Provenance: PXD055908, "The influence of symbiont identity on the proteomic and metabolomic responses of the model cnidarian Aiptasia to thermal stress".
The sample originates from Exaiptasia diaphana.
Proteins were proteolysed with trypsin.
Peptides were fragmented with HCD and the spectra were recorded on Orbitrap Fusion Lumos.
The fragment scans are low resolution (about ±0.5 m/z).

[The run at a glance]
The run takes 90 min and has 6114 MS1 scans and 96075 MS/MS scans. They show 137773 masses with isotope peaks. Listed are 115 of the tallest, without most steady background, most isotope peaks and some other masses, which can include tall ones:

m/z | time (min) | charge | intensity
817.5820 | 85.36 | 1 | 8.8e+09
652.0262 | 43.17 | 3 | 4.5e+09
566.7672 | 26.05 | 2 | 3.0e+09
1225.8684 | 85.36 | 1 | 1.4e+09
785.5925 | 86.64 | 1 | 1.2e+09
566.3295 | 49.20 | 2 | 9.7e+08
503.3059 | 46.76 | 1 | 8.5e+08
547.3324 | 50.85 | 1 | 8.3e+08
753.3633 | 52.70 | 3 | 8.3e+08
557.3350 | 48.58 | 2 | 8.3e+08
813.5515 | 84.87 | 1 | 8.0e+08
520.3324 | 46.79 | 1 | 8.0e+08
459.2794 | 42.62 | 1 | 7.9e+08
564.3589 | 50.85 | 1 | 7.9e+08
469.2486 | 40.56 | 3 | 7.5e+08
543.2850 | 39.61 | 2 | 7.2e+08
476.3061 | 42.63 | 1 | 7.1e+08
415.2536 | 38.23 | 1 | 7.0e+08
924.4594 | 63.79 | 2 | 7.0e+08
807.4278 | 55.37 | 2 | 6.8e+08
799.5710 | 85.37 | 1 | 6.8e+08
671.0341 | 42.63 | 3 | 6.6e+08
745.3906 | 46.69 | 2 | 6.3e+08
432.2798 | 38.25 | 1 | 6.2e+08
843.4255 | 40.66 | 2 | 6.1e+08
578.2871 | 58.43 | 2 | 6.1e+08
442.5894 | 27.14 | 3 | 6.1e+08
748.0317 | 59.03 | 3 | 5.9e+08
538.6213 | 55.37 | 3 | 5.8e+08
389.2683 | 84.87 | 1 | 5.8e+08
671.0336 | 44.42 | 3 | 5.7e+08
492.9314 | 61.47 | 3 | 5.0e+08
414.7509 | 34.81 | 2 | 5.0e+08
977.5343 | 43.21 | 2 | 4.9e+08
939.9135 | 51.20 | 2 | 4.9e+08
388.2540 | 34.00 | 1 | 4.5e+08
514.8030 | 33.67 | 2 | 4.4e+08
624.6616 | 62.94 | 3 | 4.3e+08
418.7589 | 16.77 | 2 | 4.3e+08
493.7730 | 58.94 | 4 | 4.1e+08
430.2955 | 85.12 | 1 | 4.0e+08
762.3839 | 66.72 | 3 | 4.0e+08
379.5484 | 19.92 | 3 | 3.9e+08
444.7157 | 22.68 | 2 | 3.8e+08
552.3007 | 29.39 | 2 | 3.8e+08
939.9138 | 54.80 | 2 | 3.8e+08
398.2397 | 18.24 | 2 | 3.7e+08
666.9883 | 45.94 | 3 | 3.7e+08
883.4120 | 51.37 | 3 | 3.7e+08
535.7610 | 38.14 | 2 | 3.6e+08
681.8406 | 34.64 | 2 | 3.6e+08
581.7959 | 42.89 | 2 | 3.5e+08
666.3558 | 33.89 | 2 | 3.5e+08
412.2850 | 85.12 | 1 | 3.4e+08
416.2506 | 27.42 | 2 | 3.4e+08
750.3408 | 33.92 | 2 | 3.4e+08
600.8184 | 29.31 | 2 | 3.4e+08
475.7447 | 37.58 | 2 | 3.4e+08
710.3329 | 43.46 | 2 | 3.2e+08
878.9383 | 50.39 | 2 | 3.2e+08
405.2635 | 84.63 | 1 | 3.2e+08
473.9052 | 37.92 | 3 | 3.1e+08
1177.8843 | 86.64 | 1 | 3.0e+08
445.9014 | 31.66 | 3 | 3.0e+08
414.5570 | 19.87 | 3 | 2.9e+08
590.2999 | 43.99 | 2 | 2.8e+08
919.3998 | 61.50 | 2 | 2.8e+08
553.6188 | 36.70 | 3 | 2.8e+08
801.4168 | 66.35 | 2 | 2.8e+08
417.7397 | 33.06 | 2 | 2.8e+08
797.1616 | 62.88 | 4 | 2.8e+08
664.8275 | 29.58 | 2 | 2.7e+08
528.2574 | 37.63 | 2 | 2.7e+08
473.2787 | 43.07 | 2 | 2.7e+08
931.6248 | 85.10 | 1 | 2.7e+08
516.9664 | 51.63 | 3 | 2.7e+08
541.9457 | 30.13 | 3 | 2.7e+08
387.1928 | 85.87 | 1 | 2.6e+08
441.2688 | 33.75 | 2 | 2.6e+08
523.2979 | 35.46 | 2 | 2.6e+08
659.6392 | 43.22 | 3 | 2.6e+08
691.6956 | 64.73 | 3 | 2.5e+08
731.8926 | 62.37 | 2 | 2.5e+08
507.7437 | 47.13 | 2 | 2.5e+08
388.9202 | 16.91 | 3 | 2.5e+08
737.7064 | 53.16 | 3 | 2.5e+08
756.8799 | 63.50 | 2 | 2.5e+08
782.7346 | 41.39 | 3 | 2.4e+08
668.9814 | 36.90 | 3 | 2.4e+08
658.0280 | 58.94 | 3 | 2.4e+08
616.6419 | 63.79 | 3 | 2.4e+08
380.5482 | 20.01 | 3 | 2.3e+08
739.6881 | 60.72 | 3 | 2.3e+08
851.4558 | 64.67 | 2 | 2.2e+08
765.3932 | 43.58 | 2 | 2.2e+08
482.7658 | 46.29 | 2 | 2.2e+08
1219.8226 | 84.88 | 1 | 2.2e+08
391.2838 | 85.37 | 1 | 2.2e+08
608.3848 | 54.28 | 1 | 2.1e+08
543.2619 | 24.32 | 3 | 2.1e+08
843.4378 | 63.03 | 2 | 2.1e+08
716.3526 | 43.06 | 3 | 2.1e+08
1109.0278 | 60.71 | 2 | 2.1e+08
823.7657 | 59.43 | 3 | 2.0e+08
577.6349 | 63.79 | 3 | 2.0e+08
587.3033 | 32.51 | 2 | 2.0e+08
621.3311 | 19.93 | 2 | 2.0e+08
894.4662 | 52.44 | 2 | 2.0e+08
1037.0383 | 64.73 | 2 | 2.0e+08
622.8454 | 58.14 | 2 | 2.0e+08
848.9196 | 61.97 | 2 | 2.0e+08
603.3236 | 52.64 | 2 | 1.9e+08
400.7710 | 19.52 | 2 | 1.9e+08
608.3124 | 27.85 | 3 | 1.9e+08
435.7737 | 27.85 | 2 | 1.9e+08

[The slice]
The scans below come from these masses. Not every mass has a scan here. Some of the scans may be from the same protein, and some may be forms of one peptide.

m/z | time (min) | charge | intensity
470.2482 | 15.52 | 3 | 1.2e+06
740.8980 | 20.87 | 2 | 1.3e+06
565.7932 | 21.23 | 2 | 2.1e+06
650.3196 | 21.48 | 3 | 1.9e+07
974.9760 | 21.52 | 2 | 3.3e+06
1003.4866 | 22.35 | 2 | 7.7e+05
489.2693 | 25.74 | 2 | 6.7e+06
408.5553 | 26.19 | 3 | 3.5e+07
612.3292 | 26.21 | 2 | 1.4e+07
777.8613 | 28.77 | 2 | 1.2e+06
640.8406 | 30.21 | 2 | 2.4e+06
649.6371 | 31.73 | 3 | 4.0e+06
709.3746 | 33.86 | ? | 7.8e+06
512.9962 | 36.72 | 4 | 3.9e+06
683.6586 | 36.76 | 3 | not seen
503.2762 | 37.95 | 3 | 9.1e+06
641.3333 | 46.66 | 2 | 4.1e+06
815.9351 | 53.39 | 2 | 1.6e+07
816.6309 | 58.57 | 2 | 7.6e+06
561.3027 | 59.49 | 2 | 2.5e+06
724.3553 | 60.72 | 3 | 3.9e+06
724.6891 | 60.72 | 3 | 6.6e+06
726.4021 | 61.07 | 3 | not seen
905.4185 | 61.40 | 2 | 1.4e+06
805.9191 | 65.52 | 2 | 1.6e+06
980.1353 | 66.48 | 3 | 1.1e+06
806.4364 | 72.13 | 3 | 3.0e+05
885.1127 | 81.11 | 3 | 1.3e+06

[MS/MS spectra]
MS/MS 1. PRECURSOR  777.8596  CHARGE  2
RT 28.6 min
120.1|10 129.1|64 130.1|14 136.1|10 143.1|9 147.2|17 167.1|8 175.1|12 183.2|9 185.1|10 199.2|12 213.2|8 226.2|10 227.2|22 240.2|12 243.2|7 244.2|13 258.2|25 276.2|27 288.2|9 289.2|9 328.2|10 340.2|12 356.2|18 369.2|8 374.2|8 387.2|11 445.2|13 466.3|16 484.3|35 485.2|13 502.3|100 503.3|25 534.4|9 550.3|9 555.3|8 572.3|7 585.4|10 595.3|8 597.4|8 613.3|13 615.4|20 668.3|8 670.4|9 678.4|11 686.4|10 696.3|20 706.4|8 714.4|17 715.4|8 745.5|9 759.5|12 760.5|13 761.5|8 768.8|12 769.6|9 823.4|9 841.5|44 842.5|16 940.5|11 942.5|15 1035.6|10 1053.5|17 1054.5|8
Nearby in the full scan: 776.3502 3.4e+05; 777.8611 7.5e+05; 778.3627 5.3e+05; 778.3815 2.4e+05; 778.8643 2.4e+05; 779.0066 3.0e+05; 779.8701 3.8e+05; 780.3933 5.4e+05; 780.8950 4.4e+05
Candidate: [Gln->pyro-Glu]-QEKDETPEIPEEK
Assignment confidence: 99%
Assignments: 147.2 y1 | 276.2 y2 | 502.3 y4 | 615.4 y5 | 841.5 y7 | 942.5 y8 | 369.2 b3 | 484.3 b4 | 613.3 b5 | 714.4 b6 | 940.5 b8 | 1053.5 b9 | 129.1 y1-H2O | 258.2 y2-H2O | 387.2 y3-H2O | 597.4 y5-H2O | 823.4 y7-H2O | 466.3 b4-H2O | 595.3 b5-H2O | 696.3 b6-H2O | 1035.6 b9-H2O | 213.2 a2 | 686.4 a6 | 485.2 b4 isotope | 503.3 y4 isotope | 715.4 b6 isotope | 842.5 y7 isotope

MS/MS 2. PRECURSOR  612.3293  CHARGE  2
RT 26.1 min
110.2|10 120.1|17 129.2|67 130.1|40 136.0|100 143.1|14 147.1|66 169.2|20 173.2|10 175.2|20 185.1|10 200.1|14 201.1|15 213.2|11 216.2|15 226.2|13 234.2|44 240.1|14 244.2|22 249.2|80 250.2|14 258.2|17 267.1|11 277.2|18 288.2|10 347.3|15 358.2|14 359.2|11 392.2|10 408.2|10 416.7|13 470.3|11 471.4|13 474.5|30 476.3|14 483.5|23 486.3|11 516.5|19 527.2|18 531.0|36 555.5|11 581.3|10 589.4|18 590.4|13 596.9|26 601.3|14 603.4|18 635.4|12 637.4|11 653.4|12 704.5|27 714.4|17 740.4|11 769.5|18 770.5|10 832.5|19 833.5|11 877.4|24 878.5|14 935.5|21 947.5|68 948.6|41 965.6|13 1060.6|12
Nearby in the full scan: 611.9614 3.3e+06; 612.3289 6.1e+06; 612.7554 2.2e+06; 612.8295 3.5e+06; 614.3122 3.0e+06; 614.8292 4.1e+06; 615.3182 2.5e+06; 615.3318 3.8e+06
Candidate: YLDKDIEISK
Assignment confidence: 99%
Assignments: 147.1 y1 | 234.2 y2 | 347.3 y3 | 476.3 y4 | 589.4 y5 | 704.5 y6 | 832.5 y7 | 947.5 y8 | 474.5 y8^2 | 1060.6 y9 | 531.0 y9^2 | 277.2 b2 | 392.2 b3 | 635.4 b5 | 877.4 b7 | 129.2 y1-H2O | 216.2 y2-H2O | 249.2 a2 | 603.4 prec-H2O^2 | 833.5 y7 isotope | 878.5 b7 isotope | 948.6 y8 isotope

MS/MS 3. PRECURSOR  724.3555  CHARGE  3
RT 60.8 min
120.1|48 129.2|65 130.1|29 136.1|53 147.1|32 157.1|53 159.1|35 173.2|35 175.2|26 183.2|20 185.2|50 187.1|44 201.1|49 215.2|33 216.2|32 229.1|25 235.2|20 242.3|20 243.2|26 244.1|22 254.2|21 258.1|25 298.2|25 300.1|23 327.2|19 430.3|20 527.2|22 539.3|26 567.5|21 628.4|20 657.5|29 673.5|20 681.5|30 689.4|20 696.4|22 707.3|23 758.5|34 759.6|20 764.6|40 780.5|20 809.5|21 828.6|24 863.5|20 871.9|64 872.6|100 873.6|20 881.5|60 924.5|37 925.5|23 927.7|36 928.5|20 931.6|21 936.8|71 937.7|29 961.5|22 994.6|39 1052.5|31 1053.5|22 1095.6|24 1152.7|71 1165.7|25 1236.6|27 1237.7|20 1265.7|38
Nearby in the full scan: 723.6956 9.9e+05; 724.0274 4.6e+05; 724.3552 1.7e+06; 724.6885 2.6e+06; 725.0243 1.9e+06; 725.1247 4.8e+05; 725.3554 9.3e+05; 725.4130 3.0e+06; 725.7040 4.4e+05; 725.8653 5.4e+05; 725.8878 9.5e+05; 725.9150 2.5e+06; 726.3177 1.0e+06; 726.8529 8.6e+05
Candidate: ADLESQYQAIKDEYEQLK
Assignment confidence: 99%
Assignments: 147.1 y1 | 809.5 y6 | 924.5 y7 | 1052.5 y8 | 1165.7 y9 | 1236.6 y10 | 764.6 y12^2 | 828.6 y13^2 | 871.9 y14^2 | 936.8 y15^2 | 187.1 b2 | 300.1 b3 | 129.2 y1-H2O | 242.3 y2-H2O | 243.2 y2-NH3 | 159.1 a2 | 136.1 imm. Y | 925.5 y7 isotope | 1053.5 y8 isotope | 1237.7 y10 isotope

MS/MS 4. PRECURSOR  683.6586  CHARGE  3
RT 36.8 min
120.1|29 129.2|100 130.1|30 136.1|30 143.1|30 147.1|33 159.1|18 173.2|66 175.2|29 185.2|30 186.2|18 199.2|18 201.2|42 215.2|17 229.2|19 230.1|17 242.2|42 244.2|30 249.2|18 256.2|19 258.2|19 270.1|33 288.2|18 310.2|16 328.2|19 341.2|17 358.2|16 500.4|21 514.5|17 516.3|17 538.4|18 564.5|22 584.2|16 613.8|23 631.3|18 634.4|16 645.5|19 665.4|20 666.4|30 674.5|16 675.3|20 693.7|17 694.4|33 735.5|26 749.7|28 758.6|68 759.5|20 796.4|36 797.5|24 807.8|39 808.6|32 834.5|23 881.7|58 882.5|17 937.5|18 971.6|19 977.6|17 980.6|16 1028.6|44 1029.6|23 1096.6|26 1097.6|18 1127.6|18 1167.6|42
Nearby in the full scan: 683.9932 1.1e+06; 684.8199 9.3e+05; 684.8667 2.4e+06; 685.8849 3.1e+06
Candidate: ASEFVEC[Carbamidomethyl]VVGHVNC[Carbamidomethyl]GTKR
Assignment confidence: 99%
Assignments: 175.2 y1 | 735.5 y6 | 834.5 y7 | 971.6 y8 | 1028.6 y9 | 1127.6 y10 | 564.5 y10^2 | 613.8 y11^2 | 758.6 y13^2 | 807.8 y14^2 | 881.7 y15^2 | 631.3 y16^3 | 159.1 b2 | 288.2 b3 | 270.1 b3-H2O | 516.3 b5-H2O | 120.1 imm. F | 1029.6 y9 isotope

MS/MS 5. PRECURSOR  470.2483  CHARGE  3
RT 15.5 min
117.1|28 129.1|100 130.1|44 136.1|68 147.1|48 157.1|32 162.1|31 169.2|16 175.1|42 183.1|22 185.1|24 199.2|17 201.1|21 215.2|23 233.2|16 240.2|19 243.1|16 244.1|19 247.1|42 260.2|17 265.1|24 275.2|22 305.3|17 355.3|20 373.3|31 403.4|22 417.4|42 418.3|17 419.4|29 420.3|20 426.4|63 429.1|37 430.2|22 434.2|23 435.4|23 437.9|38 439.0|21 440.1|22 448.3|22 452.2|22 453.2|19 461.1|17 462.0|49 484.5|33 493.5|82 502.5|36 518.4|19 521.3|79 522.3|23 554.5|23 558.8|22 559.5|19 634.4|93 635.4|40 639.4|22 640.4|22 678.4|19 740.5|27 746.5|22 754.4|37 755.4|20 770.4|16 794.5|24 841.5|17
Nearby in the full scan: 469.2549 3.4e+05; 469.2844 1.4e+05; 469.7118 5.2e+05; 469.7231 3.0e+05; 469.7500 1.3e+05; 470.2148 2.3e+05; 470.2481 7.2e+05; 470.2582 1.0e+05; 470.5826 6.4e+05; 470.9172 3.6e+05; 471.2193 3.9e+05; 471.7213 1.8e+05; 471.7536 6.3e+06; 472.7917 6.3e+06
Candidate: EYIEQDIDKKK
Assignment confidence: 99%
Assignments: 147.1 y1 | 275.2 y2 | 403.4 y3 | 518.4 y4 | 746.5 y6 | 437.9 y7^2 | 502.5 y8^2 | 129.1 y1-H2O | 265.1 a2 | 558.8 y9^2 or b9-H2O^2 | 136.1 imm. Y

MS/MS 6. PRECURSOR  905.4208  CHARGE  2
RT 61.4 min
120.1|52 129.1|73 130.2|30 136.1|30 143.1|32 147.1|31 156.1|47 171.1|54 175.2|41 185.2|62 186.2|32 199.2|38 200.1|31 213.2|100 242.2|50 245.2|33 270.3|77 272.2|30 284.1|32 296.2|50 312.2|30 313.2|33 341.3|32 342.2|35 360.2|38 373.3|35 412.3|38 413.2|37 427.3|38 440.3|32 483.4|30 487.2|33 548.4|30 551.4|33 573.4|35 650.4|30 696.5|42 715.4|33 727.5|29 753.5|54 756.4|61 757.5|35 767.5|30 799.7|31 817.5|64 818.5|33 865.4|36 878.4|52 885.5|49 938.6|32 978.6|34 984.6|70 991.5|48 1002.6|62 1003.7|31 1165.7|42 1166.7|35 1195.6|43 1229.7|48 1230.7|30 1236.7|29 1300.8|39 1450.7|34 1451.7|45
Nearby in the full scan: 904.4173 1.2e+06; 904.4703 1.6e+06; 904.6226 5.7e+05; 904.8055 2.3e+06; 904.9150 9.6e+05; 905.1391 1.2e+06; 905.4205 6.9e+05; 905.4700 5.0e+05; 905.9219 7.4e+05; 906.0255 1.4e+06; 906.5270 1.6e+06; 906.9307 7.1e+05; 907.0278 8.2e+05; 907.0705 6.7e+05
Candidate: VLM[Oxidation]PGTGFLYEVDTDH
Assignment confidence: 99%
Assignments: 156.1 y1 | 487.2 y4 | 715.4 y6 | 878.4 y7 | 991.5 y8 | 1195.6 y10 | 1450.7 y13 | 799.7 y14^2 | 213.2 b2 | 360.2 b3 | 342.2 b3-H2O | 185.2 a2 | 120.1 imm. F | 136.1 imm. Y

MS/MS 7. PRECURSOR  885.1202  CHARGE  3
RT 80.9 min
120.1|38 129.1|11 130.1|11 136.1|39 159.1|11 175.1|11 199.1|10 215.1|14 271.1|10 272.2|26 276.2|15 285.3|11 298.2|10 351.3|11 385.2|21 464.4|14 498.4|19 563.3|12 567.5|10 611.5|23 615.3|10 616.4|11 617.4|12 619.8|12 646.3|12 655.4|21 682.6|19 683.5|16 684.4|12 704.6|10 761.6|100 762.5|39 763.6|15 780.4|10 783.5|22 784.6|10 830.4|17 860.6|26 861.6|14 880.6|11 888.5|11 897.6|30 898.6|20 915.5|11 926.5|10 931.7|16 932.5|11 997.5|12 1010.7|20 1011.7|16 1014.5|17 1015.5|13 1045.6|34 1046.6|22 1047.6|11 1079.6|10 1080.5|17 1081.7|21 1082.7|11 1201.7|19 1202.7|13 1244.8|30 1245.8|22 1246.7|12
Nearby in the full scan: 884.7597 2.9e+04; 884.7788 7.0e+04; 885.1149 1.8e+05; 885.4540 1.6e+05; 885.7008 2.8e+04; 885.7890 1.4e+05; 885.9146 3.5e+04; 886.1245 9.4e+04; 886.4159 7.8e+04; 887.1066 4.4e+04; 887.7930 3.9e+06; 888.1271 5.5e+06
Candidate: VDVDTNGELAFQYGVNAVPTVLGFK
Assignment confidence: 99%
Assignments: 351.3 y3 | 464.4 y4 | 563.3 y5 | 761.6 y7 | 860.6 y8 | 931.7 y9 | 1045.6 y10 | 1201.7 y12 | 215.1 b2 | 830.4 b8 | 1014.5 b10 | 897.6 b17^2 | 129.1 y1-H2O | 276.2 y2-H2O | 926.5 b9-NH3 | 997.5 b10-NH3 | 888.5 b17-H2O^2 | 120.1 imm. F | 136.1 imm. Y | 762.5 y7 isotope | 861.6 y8 isotope | 932.5 y9 isotope | 1015.5 b10 isotope | 1046.6 y10 isotope | 1202.7 y12 isotope

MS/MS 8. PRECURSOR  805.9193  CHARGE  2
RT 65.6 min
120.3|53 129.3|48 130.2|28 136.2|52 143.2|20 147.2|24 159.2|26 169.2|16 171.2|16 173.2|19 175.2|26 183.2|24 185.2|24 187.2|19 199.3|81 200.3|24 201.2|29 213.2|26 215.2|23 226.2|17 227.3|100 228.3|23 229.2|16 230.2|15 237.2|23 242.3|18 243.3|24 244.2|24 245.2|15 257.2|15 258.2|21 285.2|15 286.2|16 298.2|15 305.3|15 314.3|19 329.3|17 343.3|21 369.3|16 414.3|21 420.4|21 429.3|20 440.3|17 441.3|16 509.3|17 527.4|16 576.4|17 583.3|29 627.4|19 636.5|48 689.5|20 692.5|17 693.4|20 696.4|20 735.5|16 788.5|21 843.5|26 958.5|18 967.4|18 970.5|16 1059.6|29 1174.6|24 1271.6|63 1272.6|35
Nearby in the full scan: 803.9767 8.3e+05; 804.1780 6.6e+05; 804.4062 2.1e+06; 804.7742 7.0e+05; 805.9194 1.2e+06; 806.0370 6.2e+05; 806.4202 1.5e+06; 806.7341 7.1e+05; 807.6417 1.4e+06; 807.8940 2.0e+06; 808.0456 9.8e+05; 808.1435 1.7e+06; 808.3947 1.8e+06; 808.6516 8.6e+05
Candidate: ILLPDTDFLYDTGK
Assignment confidence: 99%
Assignments: 147.2 y1 | 305.3 y3 | 420.4 y4 | 583.3 y5 | 696.4 y6 | 843.5 y7 | 958.5 y8 | 1059.6 y9 | 1174.6 y10 | 1271.6 y11 | 636.5 y11^2 | 227.3 b2 | 129.3 y1-H2O | 199.3 a2 | 120.3 imm. F | 136.2 imm. Y | 1272.6 y11 isotope

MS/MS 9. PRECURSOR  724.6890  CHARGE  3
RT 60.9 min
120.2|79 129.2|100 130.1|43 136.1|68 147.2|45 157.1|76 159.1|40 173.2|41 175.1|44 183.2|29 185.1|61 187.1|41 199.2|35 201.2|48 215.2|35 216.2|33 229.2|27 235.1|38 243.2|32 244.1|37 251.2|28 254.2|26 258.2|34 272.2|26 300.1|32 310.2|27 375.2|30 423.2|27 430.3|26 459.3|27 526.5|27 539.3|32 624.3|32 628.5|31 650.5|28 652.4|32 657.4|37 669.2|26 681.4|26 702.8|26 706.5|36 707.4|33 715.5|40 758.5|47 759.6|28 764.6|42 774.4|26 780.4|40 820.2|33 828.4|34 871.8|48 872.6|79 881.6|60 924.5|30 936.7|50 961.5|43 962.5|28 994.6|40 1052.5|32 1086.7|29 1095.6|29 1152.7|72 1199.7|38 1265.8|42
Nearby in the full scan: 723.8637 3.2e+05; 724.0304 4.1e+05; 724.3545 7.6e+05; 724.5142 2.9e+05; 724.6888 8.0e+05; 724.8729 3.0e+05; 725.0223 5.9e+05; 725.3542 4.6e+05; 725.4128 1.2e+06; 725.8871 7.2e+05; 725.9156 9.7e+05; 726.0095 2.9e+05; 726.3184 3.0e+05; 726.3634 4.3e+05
Candidate: ADLESQYQAIKDEYEQLK isolated at M+1
Assignment confidence: 99%
Assignments: 147.2 y1 | 924.5 y7 | 1052.5 y8 | 764.6 y12^2 | 871.8 y14^2 | 936.7 y15^2 | 187.1 b2 | 300.1 b3 | 624.3 b11^2 | 129.2 y1-H2O | 159.1 a2 | 272.2 a3 | 828.4 y13^2 or b14^2 | 136.1 imm. Y

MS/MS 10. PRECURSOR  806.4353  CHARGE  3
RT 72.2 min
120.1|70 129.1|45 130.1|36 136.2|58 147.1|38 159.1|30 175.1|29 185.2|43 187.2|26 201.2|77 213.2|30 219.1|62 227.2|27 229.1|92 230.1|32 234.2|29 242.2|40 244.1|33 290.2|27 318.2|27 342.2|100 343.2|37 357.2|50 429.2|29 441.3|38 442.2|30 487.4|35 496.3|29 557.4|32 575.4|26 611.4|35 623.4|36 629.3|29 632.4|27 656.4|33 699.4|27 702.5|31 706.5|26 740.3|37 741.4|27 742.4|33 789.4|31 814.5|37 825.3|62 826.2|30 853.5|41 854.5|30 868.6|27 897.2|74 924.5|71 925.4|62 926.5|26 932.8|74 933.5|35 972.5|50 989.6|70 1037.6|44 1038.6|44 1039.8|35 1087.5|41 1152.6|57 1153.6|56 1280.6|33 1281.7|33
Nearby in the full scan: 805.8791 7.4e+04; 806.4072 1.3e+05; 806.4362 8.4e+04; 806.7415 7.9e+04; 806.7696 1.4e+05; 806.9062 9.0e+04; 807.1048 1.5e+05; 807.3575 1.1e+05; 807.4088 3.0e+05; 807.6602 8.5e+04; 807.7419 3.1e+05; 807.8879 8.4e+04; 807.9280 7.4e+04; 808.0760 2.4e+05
Candidate: DLLVLAGSPEEQKEWVLYLSK
Assignment confidence: 99%
Assignments: 147.1 y1 | 234.2 y2 | 623.4 y5 | 1037.6 y8 | 825.3 y13^2 | 868.6 y14^2 | 897.2 y15^2 | 932.8 y16^2 | 1038.6 y18^2 | 229.1 b2 | 342.2 b3 | 441.3 b4 | 129.1 y1-H2O | 201.2 a2 | 136.2 imm. Y | 159.1 imm. W

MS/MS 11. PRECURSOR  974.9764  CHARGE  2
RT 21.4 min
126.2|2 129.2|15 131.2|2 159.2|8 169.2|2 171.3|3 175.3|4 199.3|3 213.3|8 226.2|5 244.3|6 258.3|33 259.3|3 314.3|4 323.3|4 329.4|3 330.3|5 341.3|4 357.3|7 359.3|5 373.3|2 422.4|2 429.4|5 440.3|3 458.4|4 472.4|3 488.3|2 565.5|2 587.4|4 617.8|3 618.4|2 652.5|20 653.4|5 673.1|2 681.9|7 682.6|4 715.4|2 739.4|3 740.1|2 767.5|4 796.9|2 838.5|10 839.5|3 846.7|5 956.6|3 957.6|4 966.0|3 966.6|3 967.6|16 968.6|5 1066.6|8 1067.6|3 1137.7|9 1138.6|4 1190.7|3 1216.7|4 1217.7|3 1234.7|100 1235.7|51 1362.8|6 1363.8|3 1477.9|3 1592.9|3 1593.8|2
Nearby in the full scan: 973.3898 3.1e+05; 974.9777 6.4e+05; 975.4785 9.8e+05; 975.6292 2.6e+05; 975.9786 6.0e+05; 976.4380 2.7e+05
Candidate: SAVVDDKPAVEADSTTTSR
Assignment confidence: 99%
Assignments: 175.3 y1 | 565.5 y5 | 652.5 y6 | 767.5 y7 | 838.5 y8 | 967.6 y9 | 1066.6 y10 | 1137.7 y11 | 1234.7 y12 | 1362.8 y13 | 1477.9 y14 | 739.4 y14^2 | 1592.9 y15 | 159.2 b2 | 258.3 b3 | 357.3 b4 | 472.4 b5 | 587.4 b6 | 715.4 b7 | 244.3 y2-H2O | 1216.7 y12-H2O | 131.2 a2 | 329.4 a4 | 653.4 y6 isotope | 839.5 y8 isotope | 968.6 y9 isotope | 1067.6 y10 isotope | 1138.6 y11 isotope | 1235.7 y12 isotope | 1363.8 y13 isotope | 1593.8 y15 isotope

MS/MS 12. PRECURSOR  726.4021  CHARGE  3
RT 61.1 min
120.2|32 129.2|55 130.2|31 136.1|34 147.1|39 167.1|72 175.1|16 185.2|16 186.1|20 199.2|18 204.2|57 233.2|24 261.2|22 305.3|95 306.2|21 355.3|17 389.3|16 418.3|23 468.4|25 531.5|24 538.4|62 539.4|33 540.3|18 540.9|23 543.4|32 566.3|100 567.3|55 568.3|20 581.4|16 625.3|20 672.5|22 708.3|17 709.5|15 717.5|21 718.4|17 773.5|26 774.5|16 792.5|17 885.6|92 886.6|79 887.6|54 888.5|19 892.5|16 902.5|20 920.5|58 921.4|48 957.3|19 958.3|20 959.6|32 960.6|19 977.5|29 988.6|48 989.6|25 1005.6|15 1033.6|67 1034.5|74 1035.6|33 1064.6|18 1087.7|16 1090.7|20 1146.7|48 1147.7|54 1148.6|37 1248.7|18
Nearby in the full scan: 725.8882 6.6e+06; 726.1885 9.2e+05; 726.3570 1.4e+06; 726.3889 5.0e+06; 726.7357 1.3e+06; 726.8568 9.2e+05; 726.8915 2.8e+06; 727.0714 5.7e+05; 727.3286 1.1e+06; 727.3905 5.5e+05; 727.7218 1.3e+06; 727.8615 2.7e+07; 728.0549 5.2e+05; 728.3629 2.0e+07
Candidate: unknown

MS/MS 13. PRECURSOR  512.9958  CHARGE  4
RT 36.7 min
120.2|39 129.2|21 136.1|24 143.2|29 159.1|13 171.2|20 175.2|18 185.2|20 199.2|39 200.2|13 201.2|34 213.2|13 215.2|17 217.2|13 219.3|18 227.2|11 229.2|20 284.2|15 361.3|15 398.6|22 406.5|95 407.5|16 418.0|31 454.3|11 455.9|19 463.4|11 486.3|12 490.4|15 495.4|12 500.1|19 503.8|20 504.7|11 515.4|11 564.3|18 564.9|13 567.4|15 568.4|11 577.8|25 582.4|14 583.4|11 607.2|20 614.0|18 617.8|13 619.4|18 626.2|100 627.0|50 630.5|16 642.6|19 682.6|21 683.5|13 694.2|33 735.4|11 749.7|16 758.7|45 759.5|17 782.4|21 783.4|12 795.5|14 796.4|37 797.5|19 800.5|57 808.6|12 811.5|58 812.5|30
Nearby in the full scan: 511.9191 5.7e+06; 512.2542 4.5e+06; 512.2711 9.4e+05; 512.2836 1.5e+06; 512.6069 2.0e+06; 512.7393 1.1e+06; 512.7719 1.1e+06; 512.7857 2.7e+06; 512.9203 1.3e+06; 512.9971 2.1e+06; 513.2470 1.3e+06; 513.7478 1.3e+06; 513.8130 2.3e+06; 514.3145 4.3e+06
Same neutral mass as scan 4, in a different charge state and at about the same time. Shared peaks include that scan's b2, y1, y6, y10^2, y11^2 and y13^2.
Candidate: ASEFVEC[Carbamidomethyl]VVGHVNC[Carbamidomethyl]GTKR
Assignment confidence: 99%
Assignments: 175.2 y1 | 735.4 y6 | 418.0 y7^2 | 564.3 y10^2 | 614.0 y11^2 | 694.2 y12^2 | 758.7 y13^2 | 159.1 b2 | 120.2 imm. F

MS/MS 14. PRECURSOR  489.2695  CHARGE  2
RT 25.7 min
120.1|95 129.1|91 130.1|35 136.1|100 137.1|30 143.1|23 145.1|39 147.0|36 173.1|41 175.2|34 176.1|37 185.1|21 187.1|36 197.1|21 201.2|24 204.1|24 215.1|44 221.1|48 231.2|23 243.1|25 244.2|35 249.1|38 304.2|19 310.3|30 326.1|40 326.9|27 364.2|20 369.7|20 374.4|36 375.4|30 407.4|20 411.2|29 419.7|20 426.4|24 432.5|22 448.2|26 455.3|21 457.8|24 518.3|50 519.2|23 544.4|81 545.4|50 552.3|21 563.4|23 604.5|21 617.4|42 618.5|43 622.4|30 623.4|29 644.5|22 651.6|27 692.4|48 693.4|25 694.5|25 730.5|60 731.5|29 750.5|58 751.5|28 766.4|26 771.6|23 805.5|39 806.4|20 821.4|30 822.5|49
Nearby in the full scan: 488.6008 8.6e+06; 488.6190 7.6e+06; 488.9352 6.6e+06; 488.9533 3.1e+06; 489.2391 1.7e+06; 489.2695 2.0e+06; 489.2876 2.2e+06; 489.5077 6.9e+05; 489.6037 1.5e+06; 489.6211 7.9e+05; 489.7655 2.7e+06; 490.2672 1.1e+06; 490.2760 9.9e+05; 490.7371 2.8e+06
Candidate: not identified

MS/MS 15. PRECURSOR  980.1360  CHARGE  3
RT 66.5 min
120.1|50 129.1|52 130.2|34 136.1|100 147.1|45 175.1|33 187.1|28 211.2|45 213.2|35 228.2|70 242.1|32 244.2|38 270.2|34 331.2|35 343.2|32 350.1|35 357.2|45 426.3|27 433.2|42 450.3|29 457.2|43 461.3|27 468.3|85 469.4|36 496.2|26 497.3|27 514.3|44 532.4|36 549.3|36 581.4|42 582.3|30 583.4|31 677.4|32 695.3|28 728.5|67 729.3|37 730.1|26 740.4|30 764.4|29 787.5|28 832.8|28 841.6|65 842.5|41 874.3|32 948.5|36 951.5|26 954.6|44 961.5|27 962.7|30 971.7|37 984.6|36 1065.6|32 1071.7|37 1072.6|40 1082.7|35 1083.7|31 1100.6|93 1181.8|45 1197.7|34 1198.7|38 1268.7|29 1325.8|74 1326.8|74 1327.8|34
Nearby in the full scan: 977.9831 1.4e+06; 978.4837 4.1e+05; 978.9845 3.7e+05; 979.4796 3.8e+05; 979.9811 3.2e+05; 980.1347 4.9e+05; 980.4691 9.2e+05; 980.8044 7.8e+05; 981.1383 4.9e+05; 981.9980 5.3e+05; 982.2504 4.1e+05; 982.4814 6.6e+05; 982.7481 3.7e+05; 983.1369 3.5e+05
Candidate: VQEGYYGPDEDSC[Carbamidomethyl]LGADQILFLHALK
Assignment confidence: 99%
Assignments: 147.1 y1 | 331.2 y3 | 468.3 y4 | 581.4 y5 | 728.5 y6 | 841.6 y7 | 954.6 y8 | 1082.7 y9 | 1197.7 y10 | 1268.7 y11 | 1325.8 y12 | 1071.7 y19^2 | 1181.8 y21^2 | 228.2 b2 | 357.2 b3 | 740.4 b6 | 129.1 y1-H2O | 450.3 y4-H2O | 120.1 imm. F | 136.1 imm. Y | 469.4 y4 isotope | 729.3 y6 isotope | 842.5 y7 isotope | 1326.8 y12 isotope

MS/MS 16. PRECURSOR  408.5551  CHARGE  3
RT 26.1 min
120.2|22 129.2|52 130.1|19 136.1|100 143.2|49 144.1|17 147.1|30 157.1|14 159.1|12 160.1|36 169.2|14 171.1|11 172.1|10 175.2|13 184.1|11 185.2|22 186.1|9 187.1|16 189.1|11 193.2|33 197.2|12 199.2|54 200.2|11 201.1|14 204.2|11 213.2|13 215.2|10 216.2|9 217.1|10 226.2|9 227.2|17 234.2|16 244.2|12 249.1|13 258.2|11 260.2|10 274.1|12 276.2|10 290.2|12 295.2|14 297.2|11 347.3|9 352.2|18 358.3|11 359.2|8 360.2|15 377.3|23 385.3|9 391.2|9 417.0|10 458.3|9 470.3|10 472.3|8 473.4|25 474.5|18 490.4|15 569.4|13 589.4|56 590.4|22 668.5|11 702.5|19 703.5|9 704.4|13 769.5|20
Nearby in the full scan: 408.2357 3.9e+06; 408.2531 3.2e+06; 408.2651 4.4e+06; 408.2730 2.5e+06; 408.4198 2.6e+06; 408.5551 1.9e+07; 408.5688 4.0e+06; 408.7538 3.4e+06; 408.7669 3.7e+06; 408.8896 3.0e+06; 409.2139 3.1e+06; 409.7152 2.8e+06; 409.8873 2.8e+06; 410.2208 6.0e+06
The same neutral mass as scan 2, in a different charge state and at about the same time. The peaks in common include scan 2's y1, y2, y3, y5 and y6.
Candidate: YLDKDIEISK
Assignment confidence: 99%
Assignments: 147.1 y1 | 234.2 y2 | 347.3 y3 | 589.4 y5 | 295.2 y5^2 | 704.4 y6 | 417.0 y7^2 | 129.2 y1-H2O | 249.1 a2 | 136.1 imm. Y | 590.4 y5 isotope

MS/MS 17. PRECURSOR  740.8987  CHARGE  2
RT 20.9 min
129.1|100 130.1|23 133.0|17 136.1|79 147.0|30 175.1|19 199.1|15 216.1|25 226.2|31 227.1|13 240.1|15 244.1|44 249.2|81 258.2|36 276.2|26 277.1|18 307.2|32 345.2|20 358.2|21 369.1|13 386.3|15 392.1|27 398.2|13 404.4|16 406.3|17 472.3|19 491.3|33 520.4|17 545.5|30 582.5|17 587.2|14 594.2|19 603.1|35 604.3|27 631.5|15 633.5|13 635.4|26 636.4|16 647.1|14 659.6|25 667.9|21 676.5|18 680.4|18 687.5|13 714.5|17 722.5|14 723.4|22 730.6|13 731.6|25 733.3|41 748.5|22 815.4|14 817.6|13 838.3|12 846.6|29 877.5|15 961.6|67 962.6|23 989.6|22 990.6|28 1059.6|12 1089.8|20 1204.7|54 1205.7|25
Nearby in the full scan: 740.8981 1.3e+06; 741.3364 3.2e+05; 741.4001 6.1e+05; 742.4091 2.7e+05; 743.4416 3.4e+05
Compared with scan 2, the neutral mass is about 257.14 Da heavier. The peaks in common include that scan's b2, b3, b5, b7 and y1. Moved by the same mass: scan 2's y2 to 491.3 (y4 here), y4 to 733.3 (y6 here), y5 to 846.6 (y7 here), y6 to 961.6 (y8 here), y7 to 1089.8 (y9 here).
Candidate: YLDKDIEISKEK
Assignment confidence: 99%
Assignments: 147.0 y1 | 276.2 y2 | 404.4 y3 | 491.3 y4 | 733.3 y6 | 846.6 y7 | 961.6 y8 | 1089.8 y9 | 545.5 y9^2 | 1204.7 y10 | 603.1 y10^2 | 659.6 y11^2 | 277.1 b2 | 392.1 b3 | 520.4 b4 | 635.4 b5 | 748.5 b6 | 877.5 b7 | 990.6 b8 | 667.9 b11^2 | 129.1 y1-H2O | 258.2 y2-H2O | 386.3 y3-H2O | 1059.6 b9-H2O | 249.2 a2 | 962.6 y8 isotope

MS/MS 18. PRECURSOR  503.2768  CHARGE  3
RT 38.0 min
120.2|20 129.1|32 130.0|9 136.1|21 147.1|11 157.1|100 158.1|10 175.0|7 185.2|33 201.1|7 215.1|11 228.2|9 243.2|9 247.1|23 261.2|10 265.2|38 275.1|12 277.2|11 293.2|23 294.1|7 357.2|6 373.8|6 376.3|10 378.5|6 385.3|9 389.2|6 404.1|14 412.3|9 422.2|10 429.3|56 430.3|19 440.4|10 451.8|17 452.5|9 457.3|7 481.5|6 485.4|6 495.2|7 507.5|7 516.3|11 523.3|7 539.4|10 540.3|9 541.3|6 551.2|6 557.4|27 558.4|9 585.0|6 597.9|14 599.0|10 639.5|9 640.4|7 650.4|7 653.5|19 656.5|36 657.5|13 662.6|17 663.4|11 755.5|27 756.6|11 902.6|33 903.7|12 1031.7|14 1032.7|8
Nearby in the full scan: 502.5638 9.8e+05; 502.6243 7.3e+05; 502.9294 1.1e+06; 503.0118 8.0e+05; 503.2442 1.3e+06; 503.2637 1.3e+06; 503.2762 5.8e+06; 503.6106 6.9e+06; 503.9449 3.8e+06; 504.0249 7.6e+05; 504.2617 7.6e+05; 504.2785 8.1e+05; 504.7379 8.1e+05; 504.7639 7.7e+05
Candidate: ALEYEFVVKPANK
Assignment confidence: 99%
Assignments: 147.1 y1 | 261.2 y2 | 429.3 y4 | 215.1 y4^2 | 557.4 y5 | 656.5 y6 | 755.5 y7 | 378.5 y7^2 | 902.6 y8 | 451.8 y8^2 | 1031.7 y9 | 516.3 y9^2 | 597.9 y10^2 | 662.6 y11^2 | 185.2 b2 | 129.1 y1-H2O | 243.2 y2-H2O | 412.3 y4-NH3 | 539.4 y5-H2O | 507.5 y9-H2O^2 | 653.5 y11-H2O^2 | 157.1 a2 | 120.2 imm. F | 136.1 imm. Y | 430.3 y4 isotope | 558.4 y5 isotope | 657.5 y6 isotope | 756.6 y7 isotope | 903.7 y8 isotope | 1032.7 y9 isotope

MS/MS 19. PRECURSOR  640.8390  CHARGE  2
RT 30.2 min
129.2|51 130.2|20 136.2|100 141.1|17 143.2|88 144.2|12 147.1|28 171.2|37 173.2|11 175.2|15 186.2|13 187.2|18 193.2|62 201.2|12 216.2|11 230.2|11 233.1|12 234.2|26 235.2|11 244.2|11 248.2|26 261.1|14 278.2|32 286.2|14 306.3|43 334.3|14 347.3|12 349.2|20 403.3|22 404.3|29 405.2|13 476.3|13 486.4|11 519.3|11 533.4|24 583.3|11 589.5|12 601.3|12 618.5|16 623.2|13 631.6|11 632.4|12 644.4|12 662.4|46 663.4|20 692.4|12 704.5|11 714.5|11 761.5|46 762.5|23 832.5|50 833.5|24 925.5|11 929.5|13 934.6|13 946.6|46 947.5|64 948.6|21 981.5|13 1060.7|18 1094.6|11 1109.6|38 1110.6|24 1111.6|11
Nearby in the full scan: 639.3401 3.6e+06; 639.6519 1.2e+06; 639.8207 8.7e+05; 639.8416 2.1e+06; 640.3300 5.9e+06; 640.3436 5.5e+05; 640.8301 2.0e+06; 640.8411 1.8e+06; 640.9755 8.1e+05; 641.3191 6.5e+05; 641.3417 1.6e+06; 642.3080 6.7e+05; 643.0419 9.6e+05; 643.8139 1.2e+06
Compared with scan 2, this peptide measures about 57.02 Da heavier. The peaks in common include scan 2's y2, y3, y4, y5, y6, y7, y8 and y9. Shifted by that mass: that scan's b2 to 334.3, b5 to 692.4, b7 to 934.6.
Candidate: [Carbamidomethyl]-YLDKDIEISK
Assignment confidence: 80%
Assignments: 147.1 y1 | 234.2 y2 | 347.3 y3 | 476.3 y4 | 589.5 y5 | 704.5 y6 | 832.5 y7 | 947.5 y8 | 1060.7 y9 | 334.3 b2 | 692.4 b5 | 934.6 b7 | 129.2 y1-H2O | 216.2 y2-H2O | 929.5 y8-H2O | 193.2 a1 | 306.3 a2 | 136.2 imm. Y | 833.5 y7 isotope | 948.6 y8 isotope

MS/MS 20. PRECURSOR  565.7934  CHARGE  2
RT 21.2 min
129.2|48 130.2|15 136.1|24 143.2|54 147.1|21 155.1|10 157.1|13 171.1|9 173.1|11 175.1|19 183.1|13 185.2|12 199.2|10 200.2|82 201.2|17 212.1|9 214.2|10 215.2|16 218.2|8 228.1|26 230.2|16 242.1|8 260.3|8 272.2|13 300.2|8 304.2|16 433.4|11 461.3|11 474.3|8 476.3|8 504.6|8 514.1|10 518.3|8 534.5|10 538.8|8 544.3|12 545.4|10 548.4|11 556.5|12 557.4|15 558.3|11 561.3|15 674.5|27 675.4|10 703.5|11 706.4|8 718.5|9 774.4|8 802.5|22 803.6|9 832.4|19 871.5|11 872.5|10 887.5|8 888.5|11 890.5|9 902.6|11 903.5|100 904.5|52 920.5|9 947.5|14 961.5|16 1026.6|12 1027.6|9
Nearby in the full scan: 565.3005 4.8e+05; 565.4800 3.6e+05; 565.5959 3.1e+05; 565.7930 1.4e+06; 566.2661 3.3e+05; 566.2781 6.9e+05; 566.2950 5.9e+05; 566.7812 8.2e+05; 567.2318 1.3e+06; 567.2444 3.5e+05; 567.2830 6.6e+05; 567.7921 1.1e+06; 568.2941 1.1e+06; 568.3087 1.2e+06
Candidate: NITQLQEER
Assignment confidence: 98%
Assignments: 175.1 y1 | 304.2 y2 | 433.4 y3 | 561.3 y4 | 674.5 y5 | 802.5 y6 | 903.5 y7 | 228.1 b2 | 544.3 y4-NH3 | 200.2 a2 | 675.4 y5 isotope | 803.6 y6 isotope | 904.5 y7 isotope

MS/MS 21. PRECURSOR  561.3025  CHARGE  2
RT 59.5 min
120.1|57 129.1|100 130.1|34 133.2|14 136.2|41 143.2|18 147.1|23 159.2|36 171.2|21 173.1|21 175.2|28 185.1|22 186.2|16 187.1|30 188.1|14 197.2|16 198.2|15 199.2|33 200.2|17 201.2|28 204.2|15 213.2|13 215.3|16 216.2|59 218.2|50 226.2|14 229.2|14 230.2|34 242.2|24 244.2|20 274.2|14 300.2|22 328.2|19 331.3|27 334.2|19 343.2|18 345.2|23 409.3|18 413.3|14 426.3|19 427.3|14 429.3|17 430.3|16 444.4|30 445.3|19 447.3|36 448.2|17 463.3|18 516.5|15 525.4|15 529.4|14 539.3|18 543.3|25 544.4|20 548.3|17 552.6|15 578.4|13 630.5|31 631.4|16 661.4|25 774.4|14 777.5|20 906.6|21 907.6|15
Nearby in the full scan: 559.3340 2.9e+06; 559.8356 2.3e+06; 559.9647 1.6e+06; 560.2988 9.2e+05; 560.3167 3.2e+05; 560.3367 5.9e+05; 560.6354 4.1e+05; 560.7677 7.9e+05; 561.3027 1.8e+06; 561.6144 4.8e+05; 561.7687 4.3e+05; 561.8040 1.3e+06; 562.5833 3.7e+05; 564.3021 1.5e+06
Candidate: TNEFWLLKA
Assignment confidence: 99%
Assignments: 218.2 y2 | 331.3 y3 | 444.4 y4 | 630.5 y5 | 777.5 y6 | 906.6 y7 | 216.2 b2 | 345.2 b3 | 201.2 y2-NH3 | 199.2 b2-NH3 | 328.2 b3-NH3 | 774.4 b6-NH3 | 552.6 prec-H2O^2 | 120.1 imm. F | 159.2 imm. W | 631.4 y5 isotope | 907.6 y7 isotope

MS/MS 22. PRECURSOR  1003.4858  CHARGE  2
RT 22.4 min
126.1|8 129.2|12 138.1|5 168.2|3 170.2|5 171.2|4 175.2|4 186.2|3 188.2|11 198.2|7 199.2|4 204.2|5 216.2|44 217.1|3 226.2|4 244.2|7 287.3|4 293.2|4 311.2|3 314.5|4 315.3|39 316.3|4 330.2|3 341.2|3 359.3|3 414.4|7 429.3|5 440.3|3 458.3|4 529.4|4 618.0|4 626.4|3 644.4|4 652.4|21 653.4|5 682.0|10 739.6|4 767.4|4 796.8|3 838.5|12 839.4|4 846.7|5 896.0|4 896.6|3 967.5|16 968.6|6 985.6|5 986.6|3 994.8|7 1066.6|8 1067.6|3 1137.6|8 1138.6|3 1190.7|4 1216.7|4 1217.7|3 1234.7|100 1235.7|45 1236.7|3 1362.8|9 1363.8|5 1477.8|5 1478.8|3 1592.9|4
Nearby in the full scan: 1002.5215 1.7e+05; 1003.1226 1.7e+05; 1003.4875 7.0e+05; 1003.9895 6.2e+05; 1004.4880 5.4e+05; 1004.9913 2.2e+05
Compared with scan 11, the neutral mass is about 57.02 Da heavier. The peaks in common include scan 11's y9, y10, y11, y12, y13, y14, y14^2 and y15. Shifted by that mass: scan 11's b2 to 216.2, b3 to 315.3, b4 to 414.4, b5 to 529.4, b6 to 644.4.
Candidate: [Carbamidomethyl]-SAVVDDKPAVEADSTTTSR
Assignment confidence: 75%
Assignments: 175.2 y1 | 652.4 y6 | 767.4 y7 | 838.5 y8 | 967.5 y9 | 1066.6 y10 | 1137.6 y11 | 1234.7 y12 | 618.0 y12^2 | 1362.8 y13 | 682.0 y13^2 | 1477.8 y14 | 739.6 y14^2 | 1592.9 y15 | 846.7 y16^2 | 216.2 b2 | 315.3 b3 | 414.4 b4 | 529.4 b5 | 644.4 b6 | 244.2 y2-H2O | 1216.7 y12-H2O | 198.2 b2-H2O | 626.4 b6-H2O | 188.2 a2 | 287.3 a3 | 653.4 y6 isotope | 839.4 y8 isotope | 968.6 y9 isotope | 1067.6 y10 isotope | 1138.6 y11 isotope | 1235.7 y12 isotope | 1363.8 y13 isotope | 1478.8 y14 isotope

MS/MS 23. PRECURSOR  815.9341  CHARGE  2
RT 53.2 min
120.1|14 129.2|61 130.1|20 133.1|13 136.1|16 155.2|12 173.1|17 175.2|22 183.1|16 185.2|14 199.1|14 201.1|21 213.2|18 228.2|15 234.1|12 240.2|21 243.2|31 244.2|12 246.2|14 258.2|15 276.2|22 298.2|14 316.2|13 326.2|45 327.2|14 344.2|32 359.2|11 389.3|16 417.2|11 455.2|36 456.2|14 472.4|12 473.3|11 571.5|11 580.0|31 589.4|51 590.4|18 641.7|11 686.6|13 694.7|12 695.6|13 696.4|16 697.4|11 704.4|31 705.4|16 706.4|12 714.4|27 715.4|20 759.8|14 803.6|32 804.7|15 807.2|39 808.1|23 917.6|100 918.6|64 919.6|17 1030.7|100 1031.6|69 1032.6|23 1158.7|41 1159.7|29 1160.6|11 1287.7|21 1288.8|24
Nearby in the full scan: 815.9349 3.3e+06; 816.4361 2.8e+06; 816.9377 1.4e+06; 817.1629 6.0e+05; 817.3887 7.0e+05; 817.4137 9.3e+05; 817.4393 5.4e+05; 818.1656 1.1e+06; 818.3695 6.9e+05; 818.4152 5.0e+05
Candidate: [Acetyl]-AETEKLNVDSIITR
Assignment confidence: 99%
Assignments: 175.2 y1 | 276.2 y2 | 389.3 y3 | 589.4 y5 | 704.4 y6 | 803.6 y7 | 917.6 y8 | 1030.7 y9 | 1158.7 y10 | 580.0 y10^2 | 1287.7 y11 | 759.8 y13^2 | 243.2 b2 | 344.2 b3 | 714.4 b6 | 258.2 y2-H2O | 326.2 b3-H2O | 455.2 b4-H2O | 696.4 b6-H2O | 316.2 a3 | 807.2 prec-H2O^2 | 456.2 b4-H2O isotope | 590.4 y5 isotope | 705.4 y6 isotope | 804.7 y7 isotope | 918.6 y8 isotope | 1031.6 y9 isotope | 1159.7 y10 isotope

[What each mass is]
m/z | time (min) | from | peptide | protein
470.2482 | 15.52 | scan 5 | EYIEQDIDKKK | Uncharacterized protein (A0A913Y5L6)
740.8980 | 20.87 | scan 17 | YLDKDIEISKEK | Reticulon-like protein (A0A913Y055)
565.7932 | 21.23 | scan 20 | NITQLQEER | non-specific serine/threonine protein kinase (A0A913WT59)
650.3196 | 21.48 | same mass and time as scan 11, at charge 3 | SAVVDDKPAVEADSTTTSR | Reticulon-like protein (A0A913Y055)
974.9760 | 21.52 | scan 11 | SAVVDDKPAVEADSTTTSR | Reticulon-like protein (A0A913Y055)
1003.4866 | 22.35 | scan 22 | [Carbamidomethyl]-SAVVDDKPAVEADSTTTSR (uncertain) | Reticulon-like protein (A0A913Y055), if the peptide is right
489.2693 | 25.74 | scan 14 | unassigned | -
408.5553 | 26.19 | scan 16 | YLDKDIEISK | Reticulon-like protein (A0A913Y055)
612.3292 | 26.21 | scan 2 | YLDKDIEISK | Reticulon-like protein (A0A913Y055)
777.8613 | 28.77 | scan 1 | [Gln->pyro-Glu]-QEKDETPEIPEEK | Reticulon-like protein (A0A913Y055)
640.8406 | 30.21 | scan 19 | [Carbamidomethyl]-YLDKDIEISK (uncertain) | Reticulon-like protein (A0A913Y055), if the peptide is right
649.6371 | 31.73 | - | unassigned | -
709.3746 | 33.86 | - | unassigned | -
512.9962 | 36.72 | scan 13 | ASEFVEC[Carbamidomethyl]VVGHVNC[Carbamidomethyl]GTKR | Reticulon-like protein (A0A913Y055)
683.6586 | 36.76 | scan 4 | ASEFVEC[Carbamidomethyl]VVGHVNC[Carbamidomethyl]GTKR | Reticulon-like protein (A0A913Y055)
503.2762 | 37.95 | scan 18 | ALEYEFVVKPANK | Uncharacterized protein (A0A913Y5L6)
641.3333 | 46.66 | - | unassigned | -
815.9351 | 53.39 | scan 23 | [Acetyl]-AETEKLNVDSIITR | Serine/threonine-protein phosphatase (A0A913X2I6)
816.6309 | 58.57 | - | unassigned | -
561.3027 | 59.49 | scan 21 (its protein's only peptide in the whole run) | TNEFWLLKA | Heme-binding protein 2 (A0A913XZT3) (rests on one peptide)
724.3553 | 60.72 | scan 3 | ADLESQYQAIKDEYEQLK | non-specific serine/threonine protein kinase (A0A913WT59)
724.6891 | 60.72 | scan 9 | ADLESQYQAIKDEYEQLK isolated at M+1 | non-specific serine/threonine protein kinase (A0A913WT59)
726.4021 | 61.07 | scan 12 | unassigned | -
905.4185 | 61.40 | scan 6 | VLM[Oxidation]PGTGFLYEVDTDH | VWFA domain-containing protein (A0A913WT34)
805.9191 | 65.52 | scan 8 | ILLPDTDFLYDTGK | VWFA domain-containing protein (A0A913WT34)
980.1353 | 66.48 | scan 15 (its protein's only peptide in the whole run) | VQEGYYGPDEDSC[Carbamidomethyl]LGADQILFLHALK | SAM domain-containing protein (A0A913Y4Y8) (rests on one peptide)
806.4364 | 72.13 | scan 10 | DLLVLAGSPEEQKEWVLYLSK | non-specific serine/threonine protein kinase (A0A913WT59)
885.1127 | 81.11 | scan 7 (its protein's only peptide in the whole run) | VDVDTNGELAFQYGVNAVPTVLGFK | Thioredoxin domain-containing protein (A0A913X984) (rests on one peptide)

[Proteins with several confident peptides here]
- Scans 1, 2, 4, 11, 13, 16 and 17: 5 peptides of Reticulon-like protein (A0A913Y055). These scans cover residues 58-89 and 179-208 of its 282 residues. Scans 19 and 22 may belong here too.
- Scans 3, 9, 10 and 20: 3 peptides of non-specific serine/threonine protein kinase (A0A913WT59). These scans cover residues 630-647, 1314-1322 and 1745-1765 of its 1823 residues.
- Scans 5 and 18: 2 peptides of Uncharacterized protein (A0A913Y5L6). These scans cover residues 83-95 and 105-115 of its 224 residues.
- Scans 6 and 8: 2 peptides of VWFA domain-containing protein (A0A913WT34). These scans cover residues 114-127 and 536-551 of its 551 residues.